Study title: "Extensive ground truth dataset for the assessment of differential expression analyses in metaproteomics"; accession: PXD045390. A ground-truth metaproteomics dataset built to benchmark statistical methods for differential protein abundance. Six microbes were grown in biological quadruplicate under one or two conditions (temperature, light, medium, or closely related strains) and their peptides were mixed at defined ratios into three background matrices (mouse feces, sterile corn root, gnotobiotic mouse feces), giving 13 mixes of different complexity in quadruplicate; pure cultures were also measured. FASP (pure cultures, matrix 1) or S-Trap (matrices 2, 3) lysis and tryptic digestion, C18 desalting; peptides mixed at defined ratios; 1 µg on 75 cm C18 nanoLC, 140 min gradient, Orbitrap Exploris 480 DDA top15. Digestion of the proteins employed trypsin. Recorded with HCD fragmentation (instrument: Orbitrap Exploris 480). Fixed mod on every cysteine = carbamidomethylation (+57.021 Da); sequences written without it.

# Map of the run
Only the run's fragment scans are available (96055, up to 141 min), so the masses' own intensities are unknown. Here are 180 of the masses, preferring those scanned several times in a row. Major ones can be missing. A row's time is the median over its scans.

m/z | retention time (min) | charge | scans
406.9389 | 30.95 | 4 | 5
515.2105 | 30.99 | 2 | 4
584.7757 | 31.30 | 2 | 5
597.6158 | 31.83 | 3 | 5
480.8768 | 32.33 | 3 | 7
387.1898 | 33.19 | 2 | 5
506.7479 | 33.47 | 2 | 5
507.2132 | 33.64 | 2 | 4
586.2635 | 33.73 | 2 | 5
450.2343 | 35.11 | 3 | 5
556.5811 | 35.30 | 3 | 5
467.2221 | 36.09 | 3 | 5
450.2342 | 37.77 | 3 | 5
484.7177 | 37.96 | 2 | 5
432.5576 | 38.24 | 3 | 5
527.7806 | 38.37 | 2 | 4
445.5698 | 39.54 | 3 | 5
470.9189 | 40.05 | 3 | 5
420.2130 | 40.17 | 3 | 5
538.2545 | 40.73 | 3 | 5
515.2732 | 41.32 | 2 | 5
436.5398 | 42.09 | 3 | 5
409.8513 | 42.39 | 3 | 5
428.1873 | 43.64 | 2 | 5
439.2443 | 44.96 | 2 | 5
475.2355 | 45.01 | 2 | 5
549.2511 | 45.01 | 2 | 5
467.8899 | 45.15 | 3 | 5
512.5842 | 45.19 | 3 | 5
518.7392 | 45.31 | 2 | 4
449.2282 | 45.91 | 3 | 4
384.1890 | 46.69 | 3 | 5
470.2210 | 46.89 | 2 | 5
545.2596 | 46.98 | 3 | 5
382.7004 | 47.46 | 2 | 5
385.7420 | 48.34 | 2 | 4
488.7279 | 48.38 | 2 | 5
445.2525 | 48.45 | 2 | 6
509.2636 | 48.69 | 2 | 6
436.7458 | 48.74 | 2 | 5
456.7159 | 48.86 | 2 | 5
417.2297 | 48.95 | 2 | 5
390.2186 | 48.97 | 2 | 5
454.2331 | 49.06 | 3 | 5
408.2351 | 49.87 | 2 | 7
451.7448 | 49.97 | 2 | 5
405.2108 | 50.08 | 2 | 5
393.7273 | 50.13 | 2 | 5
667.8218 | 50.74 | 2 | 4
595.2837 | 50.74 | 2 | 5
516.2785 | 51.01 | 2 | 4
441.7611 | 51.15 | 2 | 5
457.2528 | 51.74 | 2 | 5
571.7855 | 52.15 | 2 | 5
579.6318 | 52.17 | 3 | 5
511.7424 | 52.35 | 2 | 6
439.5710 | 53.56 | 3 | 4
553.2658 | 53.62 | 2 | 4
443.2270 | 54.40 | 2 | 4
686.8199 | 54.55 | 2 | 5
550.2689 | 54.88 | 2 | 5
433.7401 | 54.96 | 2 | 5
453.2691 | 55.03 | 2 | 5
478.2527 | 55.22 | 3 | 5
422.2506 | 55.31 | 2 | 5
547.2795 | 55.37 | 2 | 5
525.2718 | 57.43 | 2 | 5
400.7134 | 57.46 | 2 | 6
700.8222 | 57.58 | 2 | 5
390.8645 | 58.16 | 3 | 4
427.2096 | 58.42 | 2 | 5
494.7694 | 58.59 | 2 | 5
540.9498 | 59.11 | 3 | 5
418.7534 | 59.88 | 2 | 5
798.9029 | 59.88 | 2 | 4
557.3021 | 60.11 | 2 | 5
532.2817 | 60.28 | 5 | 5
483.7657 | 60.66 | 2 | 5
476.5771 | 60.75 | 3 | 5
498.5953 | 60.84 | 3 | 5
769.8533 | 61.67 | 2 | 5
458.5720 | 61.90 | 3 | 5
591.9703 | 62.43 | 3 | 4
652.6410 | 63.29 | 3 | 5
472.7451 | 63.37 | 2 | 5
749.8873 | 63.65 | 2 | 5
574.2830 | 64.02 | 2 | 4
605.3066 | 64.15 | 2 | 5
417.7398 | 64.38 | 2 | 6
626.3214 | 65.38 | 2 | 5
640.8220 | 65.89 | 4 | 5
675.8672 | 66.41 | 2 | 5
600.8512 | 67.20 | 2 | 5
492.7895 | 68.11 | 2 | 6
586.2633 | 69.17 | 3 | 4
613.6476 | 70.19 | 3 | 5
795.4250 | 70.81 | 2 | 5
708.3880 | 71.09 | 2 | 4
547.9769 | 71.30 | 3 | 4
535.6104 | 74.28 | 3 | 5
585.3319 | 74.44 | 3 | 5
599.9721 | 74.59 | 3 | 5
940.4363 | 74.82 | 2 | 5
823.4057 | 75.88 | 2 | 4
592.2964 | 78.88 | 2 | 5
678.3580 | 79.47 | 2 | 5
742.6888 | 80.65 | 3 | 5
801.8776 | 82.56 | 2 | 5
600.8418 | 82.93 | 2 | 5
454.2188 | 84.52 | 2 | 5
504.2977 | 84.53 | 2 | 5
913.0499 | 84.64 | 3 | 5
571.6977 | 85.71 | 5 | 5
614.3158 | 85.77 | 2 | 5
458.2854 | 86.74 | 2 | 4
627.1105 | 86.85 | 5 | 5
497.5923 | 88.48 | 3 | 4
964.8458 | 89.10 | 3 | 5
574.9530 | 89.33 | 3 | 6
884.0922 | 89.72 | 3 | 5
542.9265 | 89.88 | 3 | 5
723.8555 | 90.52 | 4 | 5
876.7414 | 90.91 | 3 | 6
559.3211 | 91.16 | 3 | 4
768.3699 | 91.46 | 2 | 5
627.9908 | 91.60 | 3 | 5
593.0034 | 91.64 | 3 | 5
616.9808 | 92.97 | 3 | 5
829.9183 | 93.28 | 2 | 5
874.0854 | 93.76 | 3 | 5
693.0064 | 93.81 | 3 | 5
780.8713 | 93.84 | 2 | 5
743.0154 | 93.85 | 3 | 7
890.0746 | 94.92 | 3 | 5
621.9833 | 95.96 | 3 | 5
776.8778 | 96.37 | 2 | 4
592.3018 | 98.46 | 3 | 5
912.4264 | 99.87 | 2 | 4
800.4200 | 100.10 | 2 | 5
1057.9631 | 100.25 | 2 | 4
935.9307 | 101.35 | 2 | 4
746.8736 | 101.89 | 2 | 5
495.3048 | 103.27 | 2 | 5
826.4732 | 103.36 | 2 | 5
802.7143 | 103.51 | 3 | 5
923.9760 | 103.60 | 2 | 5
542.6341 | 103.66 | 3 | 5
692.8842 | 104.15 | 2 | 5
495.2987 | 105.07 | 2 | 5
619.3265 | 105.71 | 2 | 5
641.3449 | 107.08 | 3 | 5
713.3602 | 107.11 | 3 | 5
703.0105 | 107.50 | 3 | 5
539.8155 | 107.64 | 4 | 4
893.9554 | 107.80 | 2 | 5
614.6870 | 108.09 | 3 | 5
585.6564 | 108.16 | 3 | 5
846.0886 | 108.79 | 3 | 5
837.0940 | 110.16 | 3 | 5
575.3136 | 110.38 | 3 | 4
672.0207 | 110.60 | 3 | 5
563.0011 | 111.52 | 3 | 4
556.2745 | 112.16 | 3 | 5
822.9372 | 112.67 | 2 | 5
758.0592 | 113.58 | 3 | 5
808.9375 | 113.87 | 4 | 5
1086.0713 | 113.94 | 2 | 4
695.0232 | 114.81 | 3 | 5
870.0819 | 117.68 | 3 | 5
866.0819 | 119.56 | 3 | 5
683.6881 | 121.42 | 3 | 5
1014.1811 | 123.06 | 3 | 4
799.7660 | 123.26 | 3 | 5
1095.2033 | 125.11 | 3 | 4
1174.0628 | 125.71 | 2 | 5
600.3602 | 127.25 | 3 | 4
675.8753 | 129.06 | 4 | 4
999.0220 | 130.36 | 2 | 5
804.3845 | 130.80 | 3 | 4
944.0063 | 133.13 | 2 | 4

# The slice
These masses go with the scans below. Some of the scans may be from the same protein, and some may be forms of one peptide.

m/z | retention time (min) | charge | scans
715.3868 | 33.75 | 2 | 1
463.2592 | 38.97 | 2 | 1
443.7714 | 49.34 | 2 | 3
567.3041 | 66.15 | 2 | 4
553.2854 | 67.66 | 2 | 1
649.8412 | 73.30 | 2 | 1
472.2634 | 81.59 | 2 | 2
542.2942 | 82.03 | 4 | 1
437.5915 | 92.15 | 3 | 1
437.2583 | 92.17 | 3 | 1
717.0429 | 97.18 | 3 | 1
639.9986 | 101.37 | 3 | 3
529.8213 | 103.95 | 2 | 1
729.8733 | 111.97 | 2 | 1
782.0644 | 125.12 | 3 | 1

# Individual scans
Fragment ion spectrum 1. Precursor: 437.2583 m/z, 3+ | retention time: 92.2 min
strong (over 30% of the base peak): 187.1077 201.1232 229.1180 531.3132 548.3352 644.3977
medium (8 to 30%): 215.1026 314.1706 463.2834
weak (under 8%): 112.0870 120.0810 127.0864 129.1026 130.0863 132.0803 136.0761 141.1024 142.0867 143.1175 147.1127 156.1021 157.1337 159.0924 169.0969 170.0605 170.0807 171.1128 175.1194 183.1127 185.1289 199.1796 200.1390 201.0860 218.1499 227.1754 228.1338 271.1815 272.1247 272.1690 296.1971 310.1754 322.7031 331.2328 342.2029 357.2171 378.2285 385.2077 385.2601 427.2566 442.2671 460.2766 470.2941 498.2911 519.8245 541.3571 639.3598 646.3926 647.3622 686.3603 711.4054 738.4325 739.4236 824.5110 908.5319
Peaks accounted for: 187.1077 a2; 548.3352 y10^2+; 215.1026 b2; 463.2834 y8^2+; 385.2077 b4; 738.4325 y6-NH3; 271.1815 y4^2+; 272.1247 b3; 175.1194 y1; 519.8245 y9^2+; 228.1338 internal GLG; 908.5319 y8-NH3; 639.3598 y5-NH3; 541.3571 y4; 272.1690 y2; 112.0870 Imm-R-NH3; 378.2285 y6^2+; 385.2601 y3
Best match: DVGLGIVDRLPR (near certain)
Source protein: 2-octaprenyl-3-methyl-6-methoxy-1,4-benzoquinol hydroxylase (ubiF, Q1MAI7, Rhizobium johnstonii)

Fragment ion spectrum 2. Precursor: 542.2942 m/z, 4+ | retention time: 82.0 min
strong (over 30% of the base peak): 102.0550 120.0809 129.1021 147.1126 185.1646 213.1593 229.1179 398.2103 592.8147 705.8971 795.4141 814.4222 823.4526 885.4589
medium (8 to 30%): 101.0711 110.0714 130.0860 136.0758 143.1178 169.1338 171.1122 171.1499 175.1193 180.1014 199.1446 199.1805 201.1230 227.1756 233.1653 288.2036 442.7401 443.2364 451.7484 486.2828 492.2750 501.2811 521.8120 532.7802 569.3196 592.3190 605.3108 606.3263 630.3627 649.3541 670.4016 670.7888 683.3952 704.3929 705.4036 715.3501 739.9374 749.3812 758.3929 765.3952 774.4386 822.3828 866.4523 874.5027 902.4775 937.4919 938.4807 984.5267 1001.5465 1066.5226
Peaks accounted for: 795.4141 y6; 129.1021 y1-H2O; 398.2103 y6^2+; 102.0550 Imm-E; 814.4222 b8-NH3; 147.1126 y1; 885.4589 b9-NH3; 715.3501 b7-NH3; 937.4919 y8; 984.5267 b10-NH3; 606.3263 b12-H2O^2+; 492.2750 b10-H2O^2+; 501.2811 b10^2+; 866.4523 y7; 442.7401 b9-H2O^2+; 110.0714 Imm-H; 569.3196 y4; 443.2364 b9-NH3^2+; 902.4775 b9; 1066.5226 y9; 101.0711 a1; 1001.5465 b10; 451.7484 b9^2+; 130.0860 y1-NH3
Best match: QAAPHLNVAVVEAAPEHVWK (very likely)
Source protein: 2-octaprenyl-3-methyl-6-methoxy-1,4-benzoquinol hydroxylase (ubiF, Q1MAI7, Rhizobium johnstonii)

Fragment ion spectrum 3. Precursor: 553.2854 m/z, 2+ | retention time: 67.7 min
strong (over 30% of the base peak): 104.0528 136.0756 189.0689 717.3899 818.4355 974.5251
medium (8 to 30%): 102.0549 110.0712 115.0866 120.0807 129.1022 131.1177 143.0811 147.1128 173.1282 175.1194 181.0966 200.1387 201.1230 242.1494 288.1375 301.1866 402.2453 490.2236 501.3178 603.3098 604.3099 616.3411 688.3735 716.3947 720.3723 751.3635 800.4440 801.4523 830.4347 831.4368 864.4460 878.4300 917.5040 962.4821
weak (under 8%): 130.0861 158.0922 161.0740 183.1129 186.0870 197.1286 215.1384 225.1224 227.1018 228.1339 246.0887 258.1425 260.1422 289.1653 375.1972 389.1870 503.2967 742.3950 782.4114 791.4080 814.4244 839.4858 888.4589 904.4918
Peaks accounted for: 818.4355 y7; 717.3899 y6; 104.0528 Imm-M; 189.0689 b2; 974.5251 y9; 616.3411 y5; 175.1194 y1; 288.1375 b3; 501.3178 y4; 201.1230 internal VT; 200.1387 internal LN-CO; 917.5040 y8; 173.1282 internal VT-CO; 402.2453 y3; 228.1339 internal LN; 260.1422 a3; 158.0922 y1-NH3; 389.1870 b4; 183.1129 internal VT-H2O; 258.1425 internal GVT; 289.1653 y2; 161.0740 a2
Best match: MGVTTDVLNR (near certain)
Source protein: 2-octaprenyl-3-methyl-6-methoxy-1,4-benzoquinol hydroxylase (ubiF, Q1MAI7, Rhizobium johnstonii)
Probably co-isolated: AAMNLIDAER (2+, m/z 552.28): 143.0811 b2; 375.1972 y3; 490.2236 y4; 603.3098 y5; 716.3947 y6; 830.4347 y7

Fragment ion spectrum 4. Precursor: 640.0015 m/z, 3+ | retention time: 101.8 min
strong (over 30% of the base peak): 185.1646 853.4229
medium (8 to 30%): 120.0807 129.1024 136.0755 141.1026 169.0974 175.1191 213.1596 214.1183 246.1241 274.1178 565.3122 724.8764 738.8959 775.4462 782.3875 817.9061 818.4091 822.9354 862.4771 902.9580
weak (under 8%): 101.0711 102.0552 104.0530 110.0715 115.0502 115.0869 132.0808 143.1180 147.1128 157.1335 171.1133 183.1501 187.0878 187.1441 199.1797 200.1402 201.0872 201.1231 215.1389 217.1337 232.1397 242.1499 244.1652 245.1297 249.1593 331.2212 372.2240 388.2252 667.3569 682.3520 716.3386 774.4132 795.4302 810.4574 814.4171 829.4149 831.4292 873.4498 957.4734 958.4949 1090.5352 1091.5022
Peaks accounted for: 853.4229 y14^2+; 185.1646 a2; 213.1596 b2; 818.4091 y13^2+ isotope; 120.0807 Imm-F; 817.9061 y13^2+; 175.1191 y1; 782.3875 y12^2+; 902.9580 y15^2+; 724.8764 y11^2+; 331.2212 y2; 171.1133 internal VA; 667.3569 y10^2+; 143.1180 internal VA-CO; 102.0552 Imm-E; 242.1499 internal VAA; 831.4292 y6
Best match: LVAADDLIFEEELERR (near certain)
Source protein: 2-octaprenyl-3-methyl-6-methoxy-1,4-benzoquinol hydroxylase (ubiF, Q1MAI7, Rhizobium johnstonii)

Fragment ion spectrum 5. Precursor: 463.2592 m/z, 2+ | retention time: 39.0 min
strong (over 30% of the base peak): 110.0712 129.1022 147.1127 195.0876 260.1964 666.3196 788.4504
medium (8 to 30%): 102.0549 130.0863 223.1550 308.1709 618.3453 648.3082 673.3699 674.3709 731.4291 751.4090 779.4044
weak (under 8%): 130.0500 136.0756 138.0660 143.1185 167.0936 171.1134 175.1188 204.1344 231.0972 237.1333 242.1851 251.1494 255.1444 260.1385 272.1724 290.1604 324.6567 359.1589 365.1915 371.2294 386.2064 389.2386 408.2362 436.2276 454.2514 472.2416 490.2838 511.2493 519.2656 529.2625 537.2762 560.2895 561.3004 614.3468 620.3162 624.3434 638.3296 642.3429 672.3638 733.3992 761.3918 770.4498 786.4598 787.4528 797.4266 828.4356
Peaks accounted for: 110.0712 Imm-H; 788.4504 y8; 666.3196 b7; 147.1127 y1; 260.1964 y2; 195.0876 b2; 129.1022 y1-H2O; 130.0863 y1-NH3; 731.4291 y7; 779.4044 b8; 648.3082 b7-H2O; 618.3453 y6; 102.0549 Imm-E; 308.1709 b3; 751.4090 a8; 454.2514 precursor-H2O^2+; 537.2762 b6; 436.2276 b5; 290.1604 b3-H2O; 519.2656 b6-H2O; 242.1851 y2-H2O; 167.0936 a2; 324.6567 b7-H2O^2+; 761.3918 b8-H2O; 389.2386 y3; 490.2838 y4; 371.2294 y3-H2O; 171.1134 internal GL; 260.1385 b6-H2O^2+; 408.2362 a5; 237.1333 y4-NH3^2+; 143.1185 internal GL-CO; 231.0972 internal TE; 365.1915 b4
Best match: HGLGATELK (near certain)
Source protein: 2-octaprenyl-3-methyl-6-methoxy-1,4-benzoquinol hydroxylase (ubiF, Q1MAI7, Rhizobium johnstonii)

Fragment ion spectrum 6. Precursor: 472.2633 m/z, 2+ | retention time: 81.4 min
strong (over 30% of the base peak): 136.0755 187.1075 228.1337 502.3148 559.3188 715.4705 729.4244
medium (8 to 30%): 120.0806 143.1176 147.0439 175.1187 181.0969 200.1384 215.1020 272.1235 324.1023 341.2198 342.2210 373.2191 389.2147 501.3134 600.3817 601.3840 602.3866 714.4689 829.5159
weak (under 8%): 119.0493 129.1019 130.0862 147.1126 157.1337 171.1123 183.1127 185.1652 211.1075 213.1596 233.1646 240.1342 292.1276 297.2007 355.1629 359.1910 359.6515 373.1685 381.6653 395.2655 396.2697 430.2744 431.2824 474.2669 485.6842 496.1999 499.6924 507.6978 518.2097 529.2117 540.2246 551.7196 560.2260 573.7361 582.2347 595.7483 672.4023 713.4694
Relative to scan 1, this peptide measures about 366.24 Da lighter. Recurring here: scan 1's b2, b3 and y1.
Peaks accounted for: 187.1075 a2; 729.4244 y7; 559.3188 y5; 175.1187 y1; 272.1235 b3; 215.1020 b2; 389.2147 y3; 672.4023 y6
Best match: DVGLGIVDR (near certain)
Source protein: 2-octaprenyl-3-methyl-6-methoxy-1,4-benzoquinol hydroxylase (ubiF, Q1MAI7, Rhizobium johnstonii)
Probably co-isolated: LNLVAAAIR (2+, m/z 470.80): 228.1337 b2; 341.2198 b3; 430.2744 y4; 501.3134 y5; 600.3817 y6; 713.4694 y7

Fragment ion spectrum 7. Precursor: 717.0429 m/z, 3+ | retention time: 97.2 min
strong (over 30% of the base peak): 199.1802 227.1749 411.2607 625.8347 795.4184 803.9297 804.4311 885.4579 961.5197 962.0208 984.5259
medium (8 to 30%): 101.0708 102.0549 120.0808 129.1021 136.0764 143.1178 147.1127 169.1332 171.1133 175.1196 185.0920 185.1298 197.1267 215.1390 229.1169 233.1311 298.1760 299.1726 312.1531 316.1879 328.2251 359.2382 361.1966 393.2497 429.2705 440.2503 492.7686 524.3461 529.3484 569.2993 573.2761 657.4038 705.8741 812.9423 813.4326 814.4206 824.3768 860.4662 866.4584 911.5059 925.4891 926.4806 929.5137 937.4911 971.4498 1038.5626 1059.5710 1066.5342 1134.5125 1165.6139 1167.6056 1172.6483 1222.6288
Against scan 2, the neutral mass is about 17.04 Da lighter. The peaks in common include scan 2's y1, y6, y7, y8 and y9. Moved by the same mass, divided by the ion's charge: scan 2's b10 to 984.5259, b10^2+ to 492.7686.
Peaks accounted for: 795.4184 y6; 984.5259 b10; 885.4579 b9; 814.4206 b8; 937.4911 y8; 129.1021 y1-H2O; 101.0708 Imm-Q; 1066.5342 y9; 866.4584 y7; 147.1127 y1; 1165.6139 y10; 102.0549 Imm-E; 492.7686 b10^2+
Best match: (pyro)-QAAPHLNVAVVEAAPEHVWK (very likely)
Source protein: 2-octaprenyl-3-methyl-6-methoxy-1,4-benzoquinol hydroxylase (ubiF, Q1MAI7, Rhizobium johnstonii)

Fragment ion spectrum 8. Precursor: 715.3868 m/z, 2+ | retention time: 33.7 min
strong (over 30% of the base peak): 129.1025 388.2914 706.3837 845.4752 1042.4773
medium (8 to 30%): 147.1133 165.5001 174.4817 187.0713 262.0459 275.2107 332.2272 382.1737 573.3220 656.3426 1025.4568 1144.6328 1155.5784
Peaks accounted for: nothing assigned
Best match: none found

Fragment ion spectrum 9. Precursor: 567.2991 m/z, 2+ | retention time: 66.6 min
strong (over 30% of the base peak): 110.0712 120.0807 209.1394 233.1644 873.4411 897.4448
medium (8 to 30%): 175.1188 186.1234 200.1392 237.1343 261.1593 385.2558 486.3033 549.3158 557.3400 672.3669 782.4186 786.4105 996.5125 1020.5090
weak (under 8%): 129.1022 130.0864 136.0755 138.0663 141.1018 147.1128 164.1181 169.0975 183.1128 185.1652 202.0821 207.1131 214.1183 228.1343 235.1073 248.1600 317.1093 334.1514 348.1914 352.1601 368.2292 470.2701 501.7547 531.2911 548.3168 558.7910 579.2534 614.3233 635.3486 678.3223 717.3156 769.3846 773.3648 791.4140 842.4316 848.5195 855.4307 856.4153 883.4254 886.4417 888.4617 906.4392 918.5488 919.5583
Peaks accounted for: 873.4411 y8; 233.1644 a2; 120.0807 Imm-F; 261.1593 b2; 557.3400 y5; 786.4105 y7; 385.2558 y3; 175.1188 y1; 672.3669 y6; 1020.5090 y9; 486.3033 y4; 856.4153 y8-NH3; 235.1073 internal FS; 855.4307 y8-H2O; 368.2292 y3-NH3; 207.1131 internal FS-CO; 317.1093 internal SND; 348.1914 b3; 202.0821 internal SN; 501.7547 y9-H2O^2+; 558.7910 precursor-NH3^2+; 769.3846 y7-NH3
Best match: LFSNDATPIR (near certain)
Source protein: 2-octaprenyl-3-methyl-6-methoxy-1,4-benzoquinol hydroxylase (ubiF, Q1MAI7, Rhizobium johnstonii)
Probably co-isolated: HVDFSPLYR (2+, m/z 567.29): 237.1343 b2; 352.1601 b3; 548.3168 y4; 635.3486 y5; 782.4186 y6; 897.4448 y7; 996.5125 y8

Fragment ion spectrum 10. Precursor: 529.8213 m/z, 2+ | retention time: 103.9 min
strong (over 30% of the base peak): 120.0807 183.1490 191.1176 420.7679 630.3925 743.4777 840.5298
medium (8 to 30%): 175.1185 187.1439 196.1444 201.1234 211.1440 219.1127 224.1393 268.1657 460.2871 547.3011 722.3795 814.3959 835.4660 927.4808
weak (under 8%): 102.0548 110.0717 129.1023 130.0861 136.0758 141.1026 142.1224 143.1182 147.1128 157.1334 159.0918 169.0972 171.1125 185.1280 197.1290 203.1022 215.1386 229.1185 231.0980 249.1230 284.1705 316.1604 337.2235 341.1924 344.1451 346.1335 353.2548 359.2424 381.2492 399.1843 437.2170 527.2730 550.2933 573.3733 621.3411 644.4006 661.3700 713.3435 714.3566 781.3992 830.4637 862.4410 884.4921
Peaks accounted for: 630.3925 y6; 840.5298 y8; 420.7679 y8^2+; 183.1490 internal PL-CO; 191.1176 a2; 120.0807 Imm-F; 743.4777 y7; 211.1440 internal PL; 460.2871 y4; 219.1127 b2; 175.1185 y1; 268.1657 internal PLG; 573.3733 y5; 171.1125 internal LG; 381.2492 internal PLGL; 143.1182 internal LG-CO; 157.1334 internal LA-CO; 185.1280 internal LA; 359.2424 y3
Best match: AFPLGLTLAR (near certain)
Source protein: 2-octaprenyl-3-methyl-6-methoxy-1,4-benzoquinol hydroxylase (ubiF, Q1MAI7, Rhizobium johnstonii)
Probably co-isolated: LTETDVLTWWGHK (3+, m/z 529.27): 147.1128 y1; 215.1386 b2; 284.1705 y2; 341.1924 y3; 527.2730 y4; 814.3959 y6; 927.4808 y7

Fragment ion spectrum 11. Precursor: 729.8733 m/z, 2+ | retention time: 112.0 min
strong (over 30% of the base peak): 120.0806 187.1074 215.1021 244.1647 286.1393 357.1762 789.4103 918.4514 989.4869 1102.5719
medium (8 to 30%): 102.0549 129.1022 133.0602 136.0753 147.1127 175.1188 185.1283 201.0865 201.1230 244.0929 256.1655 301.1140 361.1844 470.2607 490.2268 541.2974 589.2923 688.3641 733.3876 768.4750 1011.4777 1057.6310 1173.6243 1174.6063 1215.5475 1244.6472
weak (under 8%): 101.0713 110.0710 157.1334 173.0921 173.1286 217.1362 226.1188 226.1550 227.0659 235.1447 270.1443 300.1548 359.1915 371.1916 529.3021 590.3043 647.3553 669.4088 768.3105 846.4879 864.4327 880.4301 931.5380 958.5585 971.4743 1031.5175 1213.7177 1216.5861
Peaks accounted for: 989.4869 y9; 357.1762 b4; 286.1393 b3; 918.4514 y8; 1102.5719 y10; 215.1021 b2; 789.4103 y7; 187.1074 a2; 589.2923 y5; 175.1188 y1; 688.3641 y6; 470.2607 b5; 256.1655 internal AAL; 1244.6472 y12; 490.2268 y4; 201.1230 internal TV; 541.2974 b6; 185.1283 internal AL; 102.0549 Imm-E; 201.0865 internal AE; 361.1844 y3; 157.1334 internal AL-CO; 173.1286 internal TV-CO; 173.0921 internal AE-CO; 300.1548 internal VEA; 971.4743 y9-H2O
Best match: DVAALAETVVEADR (near certain)
Source protein: 2-octaprenyl-3-methyl-6-methoxy-1,4-benzoquinol hydroxylase (ubiF, Q1MAI7, Rhizobium johnstonii)
Probably co-isolated: DQGFM(ox)MGFGIDPK (2+, m/z 729.83): 147.1127 y1; 244.0929 b2; 244.1647 y2; 301.1140 b3; 359.1915 y3; 733.3876 y7; 864.4327 y8; 1215.5475 y11

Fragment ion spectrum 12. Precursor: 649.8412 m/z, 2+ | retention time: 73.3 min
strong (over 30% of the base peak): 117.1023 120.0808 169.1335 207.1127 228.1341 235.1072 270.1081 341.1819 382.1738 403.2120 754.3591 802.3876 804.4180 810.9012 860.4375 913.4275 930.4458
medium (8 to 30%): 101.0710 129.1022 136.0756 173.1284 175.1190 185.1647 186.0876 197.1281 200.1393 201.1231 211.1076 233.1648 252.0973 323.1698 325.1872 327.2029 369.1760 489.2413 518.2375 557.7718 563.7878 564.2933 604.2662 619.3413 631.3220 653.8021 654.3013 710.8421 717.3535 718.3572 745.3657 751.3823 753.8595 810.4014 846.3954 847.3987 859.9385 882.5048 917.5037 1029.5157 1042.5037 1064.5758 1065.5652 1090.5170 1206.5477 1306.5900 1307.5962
Peaks accounted for: 804.4180 y9; 403.2120 y4-NH3; 120.0808 Imm-F; 235.1072 b2; 207.1127 a2; 382.1738 b3; 101.0710 Imm-Q; 917.5037 y10; 129.1022 y1-H2O; 619.3413 y7; 1064.5758 y11; 201.1231 y2-NH3; 751.3823 b7; 200.1393 y2-H2O
Best match: SFFIGQAAGTTAK (very likely)
Source protein: 2-octaprenyl-3-methyl-6-methoxy-1,4-benzoquinol hydroxylase (ubiF, Q1MAI7, Rhizobium johnstonii)
Probably co-isolated: DGPVQGNLDPMR (2+, m/z 649.81): 175.1190 y1; 270.1081 b3; 369.1760 b4; 518.2375 y4; 631.3220 y5; 745.3657 y6; 802.3876 y7; 930.4458 y8; 1029.5157 y9

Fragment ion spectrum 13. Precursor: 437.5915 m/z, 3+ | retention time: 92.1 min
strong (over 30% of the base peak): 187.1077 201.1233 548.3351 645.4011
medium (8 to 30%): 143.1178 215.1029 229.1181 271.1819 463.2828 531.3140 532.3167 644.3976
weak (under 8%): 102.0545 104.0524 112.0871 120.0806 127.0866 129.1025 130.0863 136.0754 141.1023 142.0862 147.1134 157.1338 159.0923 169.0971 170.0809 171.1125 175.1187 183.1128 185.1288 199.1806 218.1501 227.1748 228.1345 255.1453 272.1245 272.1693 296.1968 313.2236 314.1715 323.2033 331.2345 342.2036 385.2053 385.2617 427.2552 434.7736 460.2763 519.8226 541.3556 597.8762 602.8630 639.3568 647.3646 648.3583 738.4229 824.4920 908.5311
Peaks accounted for: 187.1077 a2; 548.3351 y10^2+; 463.2828 y8^2+; 215.1029 b2; 271.1819 y4^2+; 143.1178 internal GL-CO; 272.1245 b3; 738.4229 y6-NH3; 175.1187 y1; 519.8226 y9^2+; 385.2053 b4; 171.1125 internal GL; 228.1345 internal GLG; 639.3568 y5-NH3; 908.5311 y8-NH3; 272.1693 y2; 112.0871 Imm-R-NH3; 541.3556 y4; 255.1453 y2-NH3; 434.7736 y7^2+; 385.2617 y3; 597.8762 y11^2+
Best match: DVGLGIVDRLPR via the M+1 peak (near certain)
Source protein: 2-octaprenyl-3-methyl-6-methoxy-1,4-benzoquinol hydroxylase (ubiF, Q1MAI7, Rhizobium johnstonii)

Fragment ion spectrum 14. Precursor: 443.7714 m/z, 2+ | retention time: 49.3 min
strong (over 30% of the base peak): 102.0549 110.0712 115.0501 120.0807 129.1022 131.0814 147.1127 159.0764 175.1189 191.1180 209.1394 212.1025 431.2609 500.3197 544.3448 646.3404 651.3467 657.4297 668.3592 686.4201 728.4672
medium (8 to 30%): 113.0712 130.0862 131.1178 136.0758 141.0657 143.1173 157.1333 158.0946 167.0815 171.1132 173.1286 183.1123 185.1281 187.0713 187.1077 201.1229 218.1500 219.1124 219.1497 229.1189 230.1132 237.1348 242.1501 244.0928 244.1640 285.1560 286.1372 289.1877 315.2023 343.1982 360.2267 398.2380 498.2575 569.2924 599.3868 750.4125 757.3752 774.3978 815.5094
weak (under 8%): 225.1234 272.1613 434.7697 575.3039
Peaks accounted for: 544.3448 y6; 212.1025 b3-H2O; 129.1022 y1-H2O; 728.4672 y8; 159.0764 b2; 657.4297 y7; 431.2609 y5; 131.0814 a2; 147.1127 y1; 201.1229 y2-NH3; 230.1132 b3; 130.0862 y1-NH3; 289.1877 y3; 141.0657 b2-H2O; 360.2267 y4; 315.2023 a4; 218.1500 y2; 285.1560 internal AAAA; 343.1982 b4; 434.7697 precursor-H2O^2+; 272.1613 y3-NH3
Best match: ASAIIAAAAK (near certain)
Source protein: 2-octaprenyl-3-methyl-6-methoxy-1,4-benzoquinol hydroxylase (ubiF, Q1MAI7, Rhizobium johnstonii)

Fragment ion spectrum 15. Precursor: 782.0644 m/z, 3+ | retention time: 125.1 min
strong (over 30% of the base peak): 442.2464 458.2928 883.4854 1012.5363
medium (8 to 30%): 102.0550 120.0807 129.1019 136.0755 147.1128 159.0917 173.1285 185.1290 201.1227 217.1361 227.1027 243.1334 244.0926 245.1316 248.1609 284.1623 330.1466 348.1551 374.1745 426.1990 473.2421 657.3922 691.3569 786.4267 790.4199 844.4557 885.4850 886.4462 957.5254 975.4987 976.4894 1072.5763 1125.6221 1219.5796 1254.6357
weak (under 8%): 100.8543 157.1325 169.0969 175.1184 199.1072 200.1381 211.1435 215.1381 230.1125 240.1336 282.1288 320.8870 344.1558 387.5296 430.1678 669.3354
Peaks accounted for: 883.4854 y8; 458.2928 y4; 1012.5363 y9; 442.2464 y8^2+; 374.1745 b3; 217.1361 a2; 786.4267 y7; 129.1019 y1-H2O; 790.4199 b7; 102.0550 Imm-E; 120.0807 Imm-F; 245.1316 b2; 244.0926 internal NE; 473.2421 b4; 1219.5796 b10; 159.0917 Imm-W; 976.4894 b8; 147.1128 y1; 243.1334 internal LE; 657.3922 y6; 1254.6357 y11; 426.1990 internal PEAQ; 227.1027 internal EP; 1125.6221 y10; 248.1609 y2; 215.1381 internal IT; 199.1072 internal EP-CO; 211.1435 internal PI
Best match: MLEVFGIWNEIEPEAQPITK (very likely)
Source protein: 2-octaprenyl-3-methyl-6-methoxy-1,4-benzoquinol hydroxylase (ubiF, Q1MAI7, Rhizobium johnstonii)

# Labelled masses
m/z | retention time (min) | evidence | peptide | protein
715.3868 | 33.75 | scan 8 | unlabelled | -
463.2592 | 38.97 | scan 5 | HGLGATELK | ubiF
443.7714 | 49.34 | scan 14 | ASAIIAAAAK | ubiF
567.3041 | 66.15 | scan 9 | LFSNDATPIR | ubiF
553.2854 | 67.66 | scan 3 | MGVTTDVLNR | ubiF
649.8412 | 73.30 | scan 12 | SFFIGQAAGTTAK | ubiF
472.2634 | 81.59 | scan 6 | DVGLGIVDR | ubiF
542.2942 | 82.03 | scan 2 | QAAPHLNVAVVEAAPEHVWK | ubiF
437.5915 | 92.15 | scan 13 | DVGLGIVDRLPR via the M+1 peak | ubiF
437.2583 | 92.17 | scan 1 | DVGLGIVDRLPR | ubiF
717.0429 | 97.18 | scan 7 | (pyro)-QAAPHLNVAVVEAAPEHVWK | ubiF
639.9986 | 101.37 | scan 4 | LVAADDLIFEEELERR | ubiF
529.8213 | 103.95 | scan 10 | AFPLGLTLAR | ubiF
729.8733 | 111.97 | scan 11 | DVAALAETVVEADR | ubiF
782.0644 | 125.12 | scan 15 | MLEVFGIWNEIEPEAQPITK | ubiF

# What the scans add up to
- Scans 1, 2, 3, 4, 5, 6, 7, 9, 10, 11, 12, 13, 14 and 15: 12 peptides of 2-octaprenyl-3-methyl-6-methoxy-1,4-benzoquinol hydroxylase (ubiF, Q1MAI7, Rhizobium johnstonii). These scans cover residues 22-41, 46-75, 130-138, 235-250, 266-275, 306-319, 344-363, 367-378 and 381-393 of its 404 residues.